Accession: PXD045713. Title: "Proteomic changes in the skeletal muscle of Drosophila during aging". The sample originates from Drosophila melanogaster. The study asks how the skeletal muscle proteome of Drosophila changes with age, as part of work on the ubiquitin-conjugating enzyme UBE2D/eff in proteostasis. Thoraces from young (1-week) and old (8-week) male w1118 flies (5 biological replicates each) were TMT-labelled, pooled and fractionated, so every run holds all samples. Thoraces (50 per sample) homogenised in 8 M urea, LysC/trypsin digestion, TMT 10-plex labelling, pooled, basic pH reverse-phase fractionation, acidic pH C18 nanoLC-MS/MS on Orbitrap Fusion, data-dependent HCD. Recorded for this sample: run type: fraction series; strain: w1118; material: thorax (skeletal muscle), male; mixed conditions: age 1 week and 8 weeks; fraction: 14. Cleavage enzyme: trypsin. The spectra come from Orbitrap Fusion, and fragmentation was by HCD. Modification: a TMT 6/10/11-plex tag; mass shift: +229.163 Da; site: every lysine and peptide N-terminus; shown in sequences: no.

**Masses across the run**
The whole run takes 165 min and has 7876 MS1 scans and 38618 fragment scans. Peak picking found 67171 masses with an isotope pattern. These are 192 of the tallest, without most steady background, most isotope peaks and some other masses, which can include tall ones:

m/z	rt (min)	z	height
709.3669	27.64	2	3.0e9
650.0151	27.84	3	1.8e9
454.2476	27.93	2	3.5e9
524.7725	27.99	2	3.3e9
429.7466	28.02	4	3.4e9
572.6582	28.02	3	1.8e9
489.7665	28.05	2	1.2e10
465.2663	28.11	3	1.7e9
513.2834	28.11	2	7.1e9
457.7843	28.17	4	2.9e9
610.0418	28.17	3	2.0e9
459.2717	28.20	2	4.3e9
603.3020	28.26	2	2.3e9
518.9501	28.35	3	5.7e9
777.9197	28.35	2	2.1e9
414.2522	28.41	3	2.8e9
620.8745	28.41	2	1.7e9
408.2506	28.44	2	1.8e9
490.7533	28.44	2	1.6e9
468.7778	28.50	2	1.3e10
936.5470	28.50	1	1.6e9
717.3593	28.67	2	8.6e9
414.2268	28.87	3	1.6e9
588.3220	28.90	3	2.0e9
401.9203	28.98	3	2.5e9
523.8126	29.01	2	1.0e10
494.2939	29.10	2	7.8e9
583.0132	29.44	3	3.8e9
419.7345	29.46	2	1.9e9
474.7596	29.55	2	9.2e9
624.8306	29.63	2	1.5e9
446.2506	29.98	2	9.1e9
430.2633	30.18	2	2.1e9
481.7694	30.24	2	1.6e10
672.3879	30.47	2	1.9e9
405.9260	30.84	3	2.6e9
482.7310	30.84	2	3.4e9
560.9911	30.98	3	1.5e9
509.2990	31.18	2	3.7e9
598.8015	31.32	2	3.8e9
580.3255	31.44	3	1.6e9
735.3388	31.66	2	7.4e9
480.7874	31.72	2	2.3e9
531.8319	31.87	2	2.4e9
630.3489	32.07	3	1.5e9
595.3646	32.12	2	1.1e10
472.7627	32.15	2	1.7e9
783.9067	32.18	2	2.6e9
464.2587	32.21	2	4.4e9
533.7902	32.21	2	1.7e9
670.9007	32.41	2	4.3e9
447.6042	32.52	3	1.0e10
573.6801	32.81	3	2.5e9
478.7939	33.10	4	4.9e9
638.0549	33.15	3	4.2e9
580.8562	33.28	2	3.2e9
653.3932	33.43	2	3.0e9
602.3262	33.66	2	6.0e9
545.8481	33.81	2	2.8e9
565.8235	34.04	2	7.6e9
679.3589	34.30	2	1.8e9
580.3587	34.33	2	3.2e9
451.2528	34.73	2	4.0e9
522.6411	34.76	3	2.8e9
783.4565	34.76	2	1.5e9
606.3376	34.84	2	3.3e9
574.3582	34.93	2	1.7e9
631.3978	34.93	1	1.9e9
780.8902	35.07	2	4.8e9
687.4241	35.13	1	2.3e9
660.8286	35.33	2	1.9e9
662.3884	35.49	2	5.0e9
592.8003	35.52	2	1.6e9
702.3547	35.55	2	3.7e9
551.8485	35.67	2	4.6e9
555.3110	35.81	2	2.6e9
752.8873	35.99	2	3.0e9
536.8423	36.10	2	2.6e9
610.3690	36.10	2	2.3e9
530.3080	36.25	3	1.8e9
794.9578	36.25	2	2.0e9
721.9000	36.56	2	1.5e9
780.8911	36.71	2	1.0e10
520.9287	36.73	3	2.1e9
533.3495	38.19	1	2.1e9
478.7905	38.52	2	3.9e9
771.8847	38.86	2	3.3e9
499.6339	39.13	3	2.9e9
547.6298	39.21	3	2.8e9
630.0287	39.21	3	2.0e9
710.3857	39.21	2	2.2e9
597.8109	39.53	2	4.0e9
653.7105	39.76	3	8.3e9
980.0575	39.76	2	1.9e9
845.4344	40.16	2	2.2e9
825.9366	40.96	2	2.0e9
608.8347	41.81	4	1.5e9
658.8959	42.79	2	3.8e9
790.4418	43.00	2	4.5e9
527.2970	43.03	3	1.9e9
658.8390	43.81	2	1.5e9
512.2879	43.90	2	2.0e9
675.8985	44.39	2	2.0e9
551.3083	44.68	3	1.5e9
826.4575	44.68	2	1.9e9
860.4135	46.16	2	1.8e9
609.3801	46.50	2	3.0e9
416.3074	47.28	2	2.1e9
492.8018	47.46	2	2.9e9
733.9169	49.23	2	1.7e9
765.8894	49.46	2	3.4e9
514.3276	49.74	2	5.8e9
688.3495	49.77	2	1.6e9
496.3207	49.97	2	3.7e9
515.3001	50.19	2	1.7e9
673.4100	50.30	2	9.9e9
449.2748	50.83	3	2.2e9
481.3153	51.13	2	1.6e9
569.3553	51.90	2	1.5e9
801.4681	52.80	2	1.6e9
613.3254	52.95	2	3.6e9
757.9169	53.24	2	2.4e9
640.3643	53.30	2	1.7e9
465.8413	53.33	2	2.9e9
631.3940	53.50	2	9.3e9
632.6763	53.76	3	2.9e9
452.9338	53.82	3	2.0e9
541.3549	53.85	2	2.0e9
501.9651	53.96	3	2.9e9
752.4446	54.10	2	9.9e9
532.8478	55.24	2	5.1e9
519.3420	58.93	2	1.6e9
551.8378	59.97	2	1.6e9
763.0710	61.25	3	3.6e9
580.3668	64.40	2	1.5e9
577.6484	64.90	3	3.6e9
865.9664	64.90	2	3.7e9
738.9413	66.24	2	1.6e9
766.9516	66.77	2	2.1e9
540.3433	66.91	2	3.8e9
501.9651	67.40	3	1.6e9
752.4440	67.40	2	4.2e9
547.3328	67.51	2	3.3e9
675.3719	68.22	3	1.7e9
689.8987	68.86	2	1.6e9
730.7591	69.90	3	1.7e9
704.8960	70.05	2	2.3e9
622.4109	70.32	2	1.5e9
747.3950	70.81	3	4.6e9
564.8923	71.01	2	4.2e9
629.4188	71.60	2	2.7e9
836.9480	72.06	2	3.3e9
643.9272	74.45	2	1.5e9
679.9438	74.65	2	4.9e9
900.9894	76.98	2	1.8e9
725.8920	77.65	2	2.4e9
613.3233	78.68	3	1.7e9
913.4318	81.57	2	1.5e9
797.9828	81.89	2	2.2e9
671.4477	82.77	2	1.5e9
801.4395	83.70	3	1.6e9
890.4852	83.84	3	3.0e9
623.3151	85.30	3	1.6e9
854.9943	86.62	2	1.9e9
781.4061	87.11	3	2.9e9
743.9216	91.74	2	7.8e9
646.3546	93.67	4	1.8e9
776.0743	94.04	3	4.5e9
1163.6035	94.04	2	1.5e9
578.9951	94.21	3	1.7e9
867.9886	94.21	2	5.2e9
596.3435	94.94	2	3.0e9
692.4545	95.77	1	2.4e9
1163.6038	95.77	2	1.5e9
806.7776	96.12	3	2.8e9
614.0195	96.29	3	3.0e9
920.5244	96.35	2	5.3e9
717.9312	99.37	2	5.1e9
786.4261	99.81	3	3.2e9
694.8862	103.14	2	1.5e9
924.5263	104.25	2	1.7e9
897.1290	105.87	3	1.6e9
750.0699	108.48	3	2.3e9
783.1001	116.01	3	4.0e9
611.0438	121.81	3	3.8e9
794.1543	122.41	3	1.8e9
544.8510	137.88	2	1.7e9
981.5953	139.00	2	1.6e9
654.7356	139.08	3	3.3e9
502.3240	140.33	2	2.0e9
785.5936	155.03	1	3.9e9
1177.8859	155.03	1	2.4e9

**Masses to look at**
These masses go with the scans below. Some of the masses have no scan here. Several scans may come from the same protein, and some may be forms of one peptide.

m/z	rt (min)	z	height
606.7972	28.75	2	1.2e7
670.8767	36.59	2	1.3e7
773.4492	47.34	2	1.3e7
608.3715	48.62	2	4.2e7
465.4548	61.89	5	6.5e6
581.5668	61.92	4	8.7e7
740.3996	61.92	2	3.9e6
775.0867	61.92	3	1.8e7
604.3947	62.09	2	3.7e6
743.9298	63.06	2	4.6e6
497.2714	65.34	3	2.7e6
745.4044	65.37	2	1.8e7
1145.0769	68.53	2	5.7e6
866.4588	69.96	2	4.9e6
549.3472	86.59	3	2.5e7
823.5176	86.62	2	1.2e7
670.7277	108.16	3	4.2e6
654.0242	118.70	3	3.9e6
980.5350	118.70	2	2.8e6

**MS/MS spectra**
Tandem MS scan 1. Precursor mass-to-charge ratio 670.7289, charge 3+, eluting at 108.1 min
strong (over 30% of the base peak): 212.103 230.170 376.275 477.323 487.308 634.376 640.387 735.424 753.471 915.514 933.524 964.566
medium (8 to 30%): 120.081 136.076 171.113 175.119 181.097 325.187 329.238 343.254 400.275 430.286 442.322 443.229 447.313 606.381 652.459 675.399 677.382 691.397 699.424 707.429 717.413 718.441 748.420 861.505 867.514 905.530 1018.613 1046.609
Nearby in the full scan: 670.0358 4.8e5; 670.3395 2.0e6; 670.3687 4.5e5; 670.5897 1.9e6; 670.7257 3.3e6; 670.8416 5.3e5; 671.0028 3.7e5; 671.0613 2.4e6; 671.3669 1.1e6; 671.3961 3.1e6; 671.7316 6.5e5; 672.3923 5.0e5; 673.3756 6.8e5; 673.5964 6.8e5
Peptide candidates:
1. VASFTPTIPNLYTK (confidence 0.99)
Source protein: Protein mahjong (mahj, Q9W2F2)
Assigned peaks: 376.275 y1, 477.323 y2, 640.387 y3, 753.471 y4, 867.514 y5, 964.566 y6, 329.238 b1, 400.275 b2, 487.308 b3, 634.376 b4, 735.424 b5, 933.524 b7, 1046.609 b8, 717.413 b5-H2O, 915.514 b7-H2O, 606.381 a4, 707.429 a5, 905.530 a7, 1018.613 a8, 212.103 int. PN, 325.187 int. IPN, 120.081 Imm-F, 136.076 Imm-Y, 230.170 cleaved tag

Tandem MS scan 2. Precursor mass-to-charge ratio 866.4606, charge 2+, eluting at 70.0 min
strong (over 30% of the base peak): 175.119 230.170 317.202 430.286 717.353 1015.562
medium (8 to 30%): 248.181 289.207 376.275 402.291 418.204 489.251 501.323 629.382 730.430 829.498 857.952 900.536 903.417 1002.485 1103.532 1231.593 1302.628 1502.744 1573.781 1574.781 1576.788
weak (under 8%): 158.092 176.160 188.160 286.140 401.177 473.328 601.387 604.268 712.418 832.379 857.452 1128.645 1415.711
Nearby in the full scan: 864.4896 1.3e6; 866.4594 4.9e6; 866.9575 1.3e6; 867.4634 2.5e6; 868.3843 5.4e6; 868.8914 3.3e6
Peptide candidates:
1. SIAQTVADLGEQDR (confidence 0.99)
Source protein: Tapas, isoform B (tapas, Q0E910)
Assigned peaks: 175.119 y1, 418.204 y3, 604.268 y5, 717.353 y6, 832.379 y7, 903.417 y8, 1002.485 y9, 1103.532 y10, 1231.593 y11, 1302.628 y12, 1415.711 y13, 317.202 b1, 430.286 b2, 501.323 b3, 629.382 b4, 730.430 b5, 829.498 b6, 900.536 b7, 1015.562 b8, 1128.645 b9, 158.092 y1-NH3, 401.177 y3-NH3, 712.418 b5-H2O, 289.207 a1, 402.291 a2, 473.328 a3, 601.387 a4, 857.452 precursor-H2O 2+, 857.952 precursor-NH3 2+, 286.140 int. VAD, 230.170 cleaved tag

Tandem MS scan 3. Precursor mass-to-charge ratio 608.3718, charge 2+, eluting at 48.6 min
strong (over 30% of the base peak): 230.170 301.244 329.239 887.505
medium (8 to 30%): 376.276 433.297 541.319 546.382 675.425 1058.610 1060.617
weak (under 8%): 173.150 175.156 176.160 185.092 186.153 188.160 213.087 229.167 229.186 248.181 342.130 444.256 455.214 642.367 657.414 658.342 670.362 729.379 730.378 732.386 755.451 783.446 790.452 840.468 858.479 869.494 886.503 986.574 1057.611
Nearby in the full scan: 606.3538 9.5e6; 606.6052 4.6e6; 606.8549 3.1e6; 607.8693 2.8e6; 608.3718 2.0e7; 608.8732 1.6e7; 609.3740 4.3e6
Peptide candidates:
1. VPDELGK (confidence 0.99)
Source protein: GM01152p (Dmel\CG3040, Q9W3T9)
Assigned peaks: 376.276 y1, 433.297 y2, 546.382 y3, 675.425 y4, 790.452 y5, 887.505 y6, 444.256 y6 2+, 329.239 b1, 541.319 b3, 670.362 b4, 783.446 b5, 840.468 b6, 657.414 y4-H2O, 869.494 y6-H2O, 301.244 a1, 642.367 a4, 755.451 a5, 185.092 int. PD-CO, 213.087 int. PD, 342.130 int. PDE, 455.214 int. PDEL, 230.170 cleaved tag

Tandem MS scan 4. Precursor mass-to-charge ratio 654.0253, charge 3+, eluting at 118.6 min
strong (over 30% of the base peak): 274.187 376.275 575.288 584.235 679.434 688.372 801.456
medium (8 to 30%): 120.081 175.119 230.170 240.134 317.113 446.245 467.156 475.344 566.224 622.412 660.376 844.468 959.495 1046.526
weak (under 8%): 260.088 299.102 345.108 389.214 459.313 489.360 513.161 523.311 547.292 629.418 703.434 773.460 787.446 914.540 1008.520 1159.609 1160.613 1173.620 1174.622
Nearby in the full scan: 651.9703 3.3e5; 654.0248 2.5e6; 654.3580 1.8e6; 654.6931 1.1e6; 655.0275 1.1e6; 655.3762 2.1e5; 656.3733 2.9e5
Peptide candidates:
1. TDELILSDGVLWDVR (confidence 0.98)
Source protein: Protein mahjong (mahj, Q9W2F2)
Assigned peaks: 175.119 y1, 274.187 y2, 389.214 y3, 787.446 y6, 844.468 y7, 959.495 y8, 1046.526 y9, 1159.609 y10, 446.245 b2, 575.288 b3, 688.372 b4, 801.456 b5, 914.540 b6, 1173.620 b9, 547.292 a3, 660.376 a4, 773.460 a5, 260.088 int. SDG, 230.170 cleaved tag, 1174.622 b9 isotope

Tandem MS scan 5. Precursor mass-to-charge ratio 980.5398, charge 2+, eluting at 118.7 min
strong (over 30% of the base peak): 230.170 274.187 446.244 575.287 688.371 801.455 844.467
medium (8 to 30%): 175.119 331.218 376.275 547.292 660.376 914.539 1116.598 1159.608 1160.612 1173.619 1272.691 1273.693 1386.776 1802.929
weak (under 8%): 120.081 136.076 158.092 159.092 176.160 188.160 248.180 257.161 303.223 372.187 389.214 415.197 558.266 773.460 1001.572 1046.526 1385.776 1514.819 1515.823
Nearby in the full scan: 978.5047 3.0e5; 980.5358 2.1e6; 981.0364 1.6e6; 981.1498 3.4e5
Same neutral mass as scan 4, at another charge and at about the same time. Recurring here: that scan's b6, b9, y1, y2, y3, y7, y9 and y10.
Peptide candidates:
1. TDELILSDGVLWDVR (confidence 0.90)
Source protein: Protein mahjong (mahj, Q9W2F2)
Assigned peaks: 175.119 y1, 274.187 y2, 389.214 y3, 844.467 y7, 1046.526 y9, 1159.608 y10, 1514.819 y13, 331.218 b1, 446.244 b2, 575.287 b3, 688.371 b4, 801.455 b5, 914.539 b6, 1001.572 b7, 1116.598 b8, 1173.619 b9, 1272.691 b10, 1385.776 b11, 158.092 y1-NH3, 257.161 y2-NH3, 372.187 y3-NH3, 558.266 y4-NH3, 303.223 a1, 547.292 a3, 660.376 a4, 773.460 a5, 415.197 int. LWD, 159.092 Imm-W, 230.170 cleaved tag, 1160.612 y10 isotope, 1273.693 b10 isotope, 1386.776 b11 isotope, 1515.823 y13 isotope

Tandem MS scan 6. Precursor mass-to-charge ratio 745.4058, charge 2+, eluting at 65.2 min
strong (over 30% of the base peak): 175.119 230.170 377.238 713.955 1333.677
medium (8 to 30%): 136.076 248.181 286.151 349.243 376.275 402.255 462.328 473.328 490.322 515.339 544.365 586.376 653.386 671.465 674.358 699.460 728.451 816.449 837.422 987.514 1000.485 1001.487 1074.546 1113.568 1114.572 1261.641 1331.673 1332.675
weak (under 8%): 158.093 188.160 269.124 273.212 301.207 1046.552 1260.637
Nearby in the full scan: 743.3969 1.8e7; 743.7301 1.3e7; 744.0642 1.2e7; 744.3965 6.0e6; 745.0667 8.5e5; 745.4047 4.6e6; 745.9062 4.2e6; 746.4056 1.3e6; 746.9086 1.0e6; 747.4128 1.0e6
Peptide candidates:
1. FIYYGGGSIQR (confidence 0.99)
Source protein: RE31380p (CG9380, Q6NP37)
Assigned peaks: 175.119 y1, 674.358 y7, 837.422 y8, 1000.485 y9, 1113.568 y10, 377.238 b1, 490.322 b2, 653.386 b3, 816.449 b4, 987.514 b7, 1074.546 b8, 158.093 y1-NH3, 286.151 y2-NH3, 349.243 a1, 462.328 a2, 1046.552 a8, 136.076 Imm-Y, 230.170 cleaved tag, 1001.487 y9 isotope, 1114.572 y10 isotope

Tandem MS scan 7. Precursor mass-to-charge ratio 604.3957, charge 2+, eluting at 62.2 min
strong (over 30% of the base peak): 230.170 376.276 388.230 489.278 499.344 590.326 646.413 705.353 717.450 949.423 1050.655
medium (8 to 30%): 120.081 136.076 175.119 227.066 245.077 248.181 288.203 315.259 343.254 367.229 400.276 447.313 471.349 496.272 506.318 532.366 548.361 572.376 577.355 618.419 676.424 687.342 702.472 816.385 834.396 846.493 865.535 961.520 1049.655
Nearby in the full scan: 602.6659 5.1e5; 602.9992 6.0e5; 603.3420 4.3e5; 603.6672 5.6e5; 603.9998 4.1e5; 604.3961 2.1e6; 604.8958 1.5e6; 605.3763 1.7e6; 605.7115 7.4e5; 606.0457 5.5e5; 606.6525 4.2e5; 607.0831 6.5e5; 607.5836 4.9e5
Peptide candidates:
1. IYAVGVK (confidence 0.99)
Source protein: Protein mahjong (mahj, Q9W2F2)
Assigned peaks: 376.276 y1, 532.366 y3, 702.472 y5, 865.535 y6, 343.254 b1, 506.318 b2, 577.355 b3, 676.424 b4, 315.259 a1, 136.076 Imm-Y, 230.170 cleaved tag

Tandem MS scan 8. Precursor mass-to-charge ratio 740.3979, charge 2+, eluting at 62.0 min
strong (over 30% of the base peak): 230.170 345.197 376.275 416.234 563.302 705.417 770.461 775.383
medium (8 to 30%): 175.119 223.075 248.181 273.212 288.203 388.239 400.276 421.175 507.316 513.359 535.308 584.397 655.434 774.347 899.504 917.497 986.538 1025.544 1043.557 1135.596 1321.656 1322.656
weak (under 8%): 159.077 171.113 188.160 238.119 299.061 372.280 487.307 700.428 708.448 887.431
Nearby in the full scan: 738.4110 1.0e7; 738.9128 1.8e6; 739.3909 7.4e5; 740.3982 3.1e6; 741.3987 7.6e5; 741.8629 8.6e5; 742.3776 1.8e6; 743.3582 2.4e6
Peptide candidates:
1. DAFPDPTMK (confidence 0.99)
Source protein: RE26969p (Dmel\CG1998, Q9VYD2)
Assigned peaks: 376.275 y1, 507.316 y2, 705.417 y4, 917.497 y6, 1135.596 y8, 345.197 b1, 416.234 b2, 563.302 b3, 775.383 b5, 388.239 a2, 535.308 a3, 230.170 cleaved tag

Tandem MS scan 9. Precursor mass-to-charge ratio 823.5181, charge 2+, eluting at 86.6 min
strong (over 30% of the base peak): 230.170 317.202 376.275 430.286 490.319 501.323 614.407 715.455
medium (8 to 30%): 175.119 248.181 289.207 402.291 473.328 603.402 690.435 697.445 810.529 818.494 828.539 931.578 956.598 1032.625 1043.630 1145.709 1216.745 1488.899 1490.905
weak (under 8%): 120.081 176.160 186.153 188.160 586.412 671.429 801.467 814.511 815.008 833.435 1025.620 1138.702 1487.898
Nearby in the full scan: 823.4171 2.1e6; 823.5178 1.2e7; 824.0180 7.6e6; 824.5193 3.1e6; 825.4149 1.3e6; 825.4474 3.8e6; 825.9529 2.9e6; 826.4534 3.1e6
Peptide candidates:
1. SIALTIQSINK (confidence 0.99)
Source protein: Proteasome-associated protein ECM29 homolog (CG8858, Q9V677)
Assigned peaks: 376.275 y1, 490.319 y2, 603.402 y3, 690.435 y4, 818.494 y5, 931.578 y6, 1032.625 y7, 1145.709 y8, 1216.745 y9, 317.202 b1, 430.286 b2, 501.323 b3, 614.407 b4, 715.455 b5, 828.539 b6, 956.598 b7, 1043.630 b8, 801.467 y5-NH3, 697.445 b5-H2O, 810.529 b6-H2O, 1025.620 b8-H2O, 1138.702 b9-H2O, 289.207 a1, 402.291 a2, 473.328 a3, 586.412 a4, 814.511 precursor-H2O 2+, 815.008 precursor-NH3 2+, 230.170 cleaved tag

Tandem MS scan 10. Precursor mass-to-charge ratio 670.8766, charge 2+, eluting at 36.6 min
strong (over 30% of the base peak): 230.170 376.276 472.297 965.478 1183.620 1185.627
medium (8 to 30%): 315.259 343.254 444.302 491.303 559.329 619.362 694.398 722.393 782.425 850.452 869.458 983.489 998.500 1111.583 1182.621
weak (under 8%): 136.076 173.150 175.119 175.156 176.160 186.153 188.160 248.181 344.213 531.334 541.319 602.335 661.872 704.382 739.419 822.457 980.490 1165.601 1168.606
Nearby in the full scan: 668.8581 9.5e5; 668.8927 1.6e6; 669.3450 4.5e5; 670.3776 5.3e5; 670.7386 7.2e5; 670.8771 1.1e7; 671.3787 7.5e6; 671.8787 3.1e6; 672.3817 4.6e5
Peptide candidates:
1. LESYQDK (confidence 0.99)
Source protein: Proteasome-associated protein ECM29 homolog (CG8858, Q9V677)
Assigned peaks: 376.276 y1, 491.303 y2, 619.362 y3, 782.425 y4, 869.458 y5, 998.500 y6, 343.254 b1, 472.297 b2, 559.329 b3, 722.393 b4, 850.452 b5, 965.478 b6, 602.335 y3-NH3, 980.490 y6-H2O, 541.319 b3-H2O, 704.382 b4-H2O, 315.259 a1, 444.302 a2, 531.334 a3, 694.398 a4, 822.457 a5, 661.872 precursor-H2O 2+, 136.076 Imm-Y, 230.170 cleaved tag

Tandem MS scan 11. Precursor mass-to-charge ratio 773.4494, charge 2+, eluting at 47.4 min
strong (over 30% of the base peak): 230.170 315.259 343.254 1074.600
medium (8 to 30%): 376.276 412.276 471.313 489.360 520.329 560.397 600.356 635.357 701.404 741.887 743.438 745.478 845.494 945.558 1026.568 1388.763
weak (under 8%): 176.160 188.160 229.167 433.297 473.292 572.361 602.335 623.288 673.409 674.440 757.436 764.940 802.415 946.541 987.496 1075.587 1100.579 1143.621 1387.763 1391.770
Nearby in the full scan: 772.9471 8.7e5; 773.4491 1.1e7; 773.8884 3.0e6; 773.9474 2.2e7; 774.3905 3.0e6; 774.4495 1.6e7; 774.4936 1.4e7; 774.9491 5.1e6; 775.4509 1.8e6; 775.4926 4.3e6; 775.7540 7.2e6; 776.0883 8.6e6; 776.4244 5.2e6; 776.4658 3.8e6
Peptide candidates:
1. LQETPIDSGK (confidence 0.99)
Source protein: Protein Loquacious (loqs, Q9VJY9)
Assigned peaks: 376.276 y1, 433.297 y2, 520.329 y3, 635.357 y4, 845.494 y6, 946.541 y7, 1075.587 y8, 343.254 b1, 471.313 b2, 600.356 b3, 701.404 b4, 1026.568 b7, 315.259 a1, 572.361 a3, 673.409 a4, 764.940 precursor-NH3 2+, 230.170 cleaved tag

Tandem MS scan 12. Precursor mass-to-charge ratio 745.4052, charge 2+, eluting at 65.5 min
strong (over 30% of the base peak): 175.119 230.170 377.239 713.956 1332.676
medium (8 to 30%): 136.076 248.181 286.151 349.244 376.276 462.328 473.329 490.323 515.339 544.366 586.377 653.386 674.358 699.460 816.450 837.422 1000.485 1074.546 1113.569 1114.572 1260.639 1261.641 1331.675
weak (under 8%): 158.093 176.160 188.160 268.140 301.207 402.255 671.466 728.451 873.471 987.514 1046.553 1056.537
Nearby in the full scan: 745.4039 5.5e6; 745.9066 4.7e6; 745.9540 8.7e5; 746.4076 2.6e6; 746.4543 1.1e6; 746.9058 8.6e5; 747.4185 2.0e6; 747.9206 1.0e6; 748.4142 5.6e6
Same precursor as scan 6 and at about the same time. Recurring here: scan 6's b4, b7, b8, y1, y7, y8, y9 and y10.
Peptide candidates:
1. FIYYGGGSIQR (confidence 0.99)
Source protein: RE31380p (CG9380, Q6NP37)
Assigned peaks: 175.119 y1, 674.358 y7, 837.422 y8, 1000.485 y9, 1113.569 y10, 377.239 b1, 490.323 b2, 653.386 b3, 816.450 b4, 873.471 b5, 987.514 b7, 1074.546 b8, 158.093 y1-NH3, 286.151 y2-NH3, 1056.537 b8-H2O, 349.244 a1, 462.328 a2, 1046.553 a8, 136.076 Imm-Y, 230.170 cleaved tag, 1114.572 y10 isotope

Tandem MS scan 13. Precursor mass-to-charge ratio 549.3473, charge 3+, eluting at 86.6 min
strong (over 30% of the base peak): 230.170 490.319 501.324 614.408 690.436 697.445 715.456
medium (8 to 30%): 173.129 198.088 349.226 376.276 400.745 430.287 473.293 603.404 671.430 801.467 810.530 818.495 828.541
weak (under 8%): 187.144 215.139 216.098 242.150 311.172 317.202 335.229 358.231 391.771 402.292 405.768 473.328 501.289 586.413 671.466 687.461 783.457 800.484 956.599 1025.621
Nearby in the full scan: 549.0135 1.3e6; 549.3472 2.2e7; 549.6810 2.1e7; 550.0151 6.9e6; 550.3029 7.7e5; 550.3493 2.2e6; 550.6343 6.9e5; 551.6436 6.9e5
Same neutral mass as scan 9, at another charge and at about the same time. Recurring here: that scan's b5, b6, b7, y1, y2, y3, y4 and y5.
Peptide candidates:
1. SIALTIQSINK (confidence 0.99)
Source protein: Proteasome-associated protein ECM29 homolog (CG8858, Q9V677)
Assigned peaks: 376.276 y1, 490.319 y2, 603.404 y3, 690.436 y4, 818.495 y5, 317.202 b1, 430.287 b2, 501.324 b3, 614.408 b4, 715.456 b5, 828.541 b6, 956.599 b7, 473.293 y2-NH3, 800.484 y5-H2O, 801.467 y5-NH3, 400.745 y5-H2O 2+, 697.445 b5-H2O, 810.530 b6-H2O, 1025.621 b8-H2O, 402.292 a2, 473.328 a3, 586.413 a4, 687.461 a5, 187.144 int. LT-CO, 198.088 int. QS-H2O, 215.139 int. LT, 216.098 int. QS, 242.150 int. IQ, 230.170 cleaved tag

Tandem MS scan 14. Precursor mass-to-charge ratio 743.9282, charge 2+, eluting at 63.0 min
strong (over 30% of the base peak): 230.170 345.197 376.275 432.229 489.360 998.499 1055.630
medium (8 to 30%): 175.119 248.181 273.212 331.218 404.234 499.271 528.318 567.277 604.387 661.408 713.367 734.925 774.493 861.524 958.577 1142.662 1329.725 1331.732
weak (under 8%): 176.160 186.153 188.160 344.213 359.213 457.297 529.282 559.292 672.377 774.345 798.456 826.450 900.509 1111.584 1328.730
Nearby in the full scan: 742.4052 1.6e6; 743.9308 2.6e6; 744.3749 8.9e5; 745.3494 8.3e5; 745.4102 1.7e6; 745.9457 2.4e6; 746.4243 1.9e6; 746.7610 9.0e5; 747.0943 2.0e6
Peptide candidates:
1. DSPPSLGDLK (confidence 0.99)
Source protein: IP12282p (CG13657, Q9VBT4)
Assigned peaks: 376.275 y1, 489.360 y2, 604.387 y3, 661.408 y4, 774.493 y5, 861.524 y6, 958.577 y7, 1055.630 y8, 528.318 y8 2+, 1142.662 y9, 345.197 b1, 432.229 b2, 529.282 b3, 713.367 b5, 826.450 b6, 998.499 b8, 1111.584 b9, 404.234 a2, 798.456 a6, 734.925 precursor-H2O 2+, 567.277 int. PPSLGD, 230.170 cleaved tag

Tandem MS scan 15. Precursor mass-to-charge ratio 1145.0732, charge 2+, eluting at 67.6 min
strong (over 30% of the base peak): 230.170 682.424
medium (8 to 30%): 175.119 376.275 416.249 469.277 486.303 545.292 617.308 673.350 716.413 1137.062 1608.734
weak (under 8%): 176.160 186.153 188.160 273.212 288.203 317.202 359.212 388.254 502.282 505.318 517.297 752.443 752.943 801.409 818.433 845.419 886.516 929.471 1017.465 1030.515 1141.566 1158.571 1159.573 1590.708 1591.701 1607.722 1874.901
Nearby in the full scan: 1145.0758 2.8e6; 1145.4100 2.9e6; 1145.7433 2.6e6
Peptide candidates:
1. WEQQQTQNGYDPVPTLR (confidence 0.99)
Source protein: Protein mahjong (mahj, Q9W2F2)
Assigned peaks: 175.119 y1, 288.203 y2, 486.303 y4, 682.424 y6, 416.249 b1, 545.292 b2, 673.350 b3, 801.409 b4, 929.471 b5, 1030.515 b6, 1158.571 b7, 1607.722 b11, 469.277 y4-NH3, 1590.708 b11-NH3, 388.254 a1, 517.297 a2, 230.170 cleaved tag, 1159.573 b7 isotope, 1591.701 b11-NH3 isotope

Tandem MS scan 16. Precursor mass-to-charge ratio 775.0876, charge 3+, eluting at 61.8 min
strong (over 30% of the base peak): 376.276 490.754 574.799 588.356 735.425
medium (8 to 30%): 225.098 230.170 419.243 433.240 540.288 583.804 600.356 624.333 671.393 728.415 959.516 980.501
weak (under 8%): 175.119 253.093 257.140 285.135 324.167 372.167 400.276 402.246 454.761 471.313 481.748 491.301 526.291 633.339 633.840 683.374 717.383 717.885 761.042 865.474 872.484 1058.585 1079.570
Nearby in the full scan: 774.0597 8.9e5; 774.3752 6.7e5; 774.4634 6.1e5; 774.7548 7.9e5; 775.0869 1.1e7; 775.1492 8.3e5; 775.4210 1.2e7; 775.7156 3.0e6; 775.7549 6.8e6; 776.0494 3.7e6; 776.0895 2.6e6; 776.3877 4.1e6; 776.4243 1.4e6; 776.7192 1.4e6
Peptide candidates:
1. GLAEAGHDVSVVSHFPDK (confidence 0.99)
Source protein: UDP-glucuronosyltransferase (CG17323-RA, D6W4K8)
Assigned peaks: 376.276 y1, 491.301 y2, 588.356 y3, 735.425 y4, 872.484 y5, 959.516 y6, 1058.585 y7, 400.276 b2, 471.313 b3, 600.356 b4, 671.393 b5, 728.415 b6, 865.474 b7, 433.240 b7 2+, 980.501 b8, 490.754 b8 2+, 1079.570 b9, 540.288 b9 2+, 583.804 b10 2+, 633.339 b11 2+, 481.748 b8-H2O 2+, 574.799 b10-H2O 2+, 624.333 b11-H2O 2+, 717.383 b13-H2O 2+, 225.098 int. SH, 253.093 int. HD, 257.140 int. HF-CO, 285.135 int. HF, 324.167 int. VSH, 372.167 int. SHF, 230.170 cleaved tag, 633.840 b11 2+ isotope, 717.885 b13-H2O 2+ isotope

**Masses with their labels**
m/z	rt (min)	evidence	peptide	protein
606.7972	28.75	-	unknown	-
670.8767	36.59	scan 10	LESYQDK	CG8858
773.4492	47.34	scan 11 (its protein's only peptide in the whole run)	LQETPIDSGK	loqs (rests on one peptide)
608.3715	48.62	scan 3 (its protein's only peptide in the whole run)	VPDELGK	GM01152p (Q9W3T9) (rests on one peptide)
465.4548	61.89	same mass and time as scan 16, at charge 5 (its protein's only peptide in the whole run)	GLAEAGHDVSVVSHFPDK	UDP-glucuronosyltransferase (D6W4K8) (rests on one peptide)
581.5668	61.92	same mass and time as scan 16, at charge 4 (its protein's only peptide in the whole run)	GLAEAGHDVSVVSHFPDK	UDP-glucuronosyltransferase (D6W4K8) (rests on one peptide)
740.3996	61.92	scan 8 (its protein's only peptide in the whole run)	DAFPDPTMK	RE26969p (Q9VYD2) (rests on one peptide)
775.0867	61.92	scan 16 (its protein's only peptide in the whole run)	GLAEAGHDVSVVSHFPDK	UDP-glucuronosyltransferase (D6W4K8) (rests on one peptide)
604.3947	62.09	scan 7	IYAVGVK	mahj
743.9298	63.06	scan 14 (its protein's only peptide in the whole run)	DSPPSLGDLK	IP12282p (Q9VBT4) (rests on one peptide)
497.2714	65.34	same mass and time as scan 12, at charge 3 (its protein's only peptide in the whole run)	FIYYGGGSIQR	RE31380p (Q6NP37) (rests on one peptide)
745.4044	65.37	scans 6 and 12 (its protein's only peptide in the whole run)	FIYYGGGSIQR	RE31380p (Q6NP37) (rests on one peptide)
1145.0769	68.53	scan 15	WEQQQTQNGYDPVPTLR	mahj
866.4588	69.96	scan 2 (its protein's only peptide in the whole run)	SIAQTVADLGEQDR	tapas (rests on one peptide)
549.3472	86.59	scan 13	SIALTIQSINK	CG8858
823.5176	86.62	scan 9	SIALTIQSINK	CG8858
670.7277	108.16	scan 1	VASFTPTIPNLYTK	mahj
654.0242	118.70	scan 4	TDELILSDGVLWDVR	mahj
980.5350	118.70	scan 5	TDELILSDGVLWDVR	mahj

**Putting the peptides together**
- Scans 1, 4, 5, 7 and 15: 4 peptides of Protein mahjong (mahj, Q9W2F2). These scans cover residues 120-136, 1272-1285, 1293-1307 and 1440-1446 of its 1544 residues.
- Scans 9, 10 and 13: 2 peptides of Proteasome-associated protein ECM29 homolog (CG8858, Q9V677). These scans cover residues 125-131 and 1479-1489 of its 1890 residues.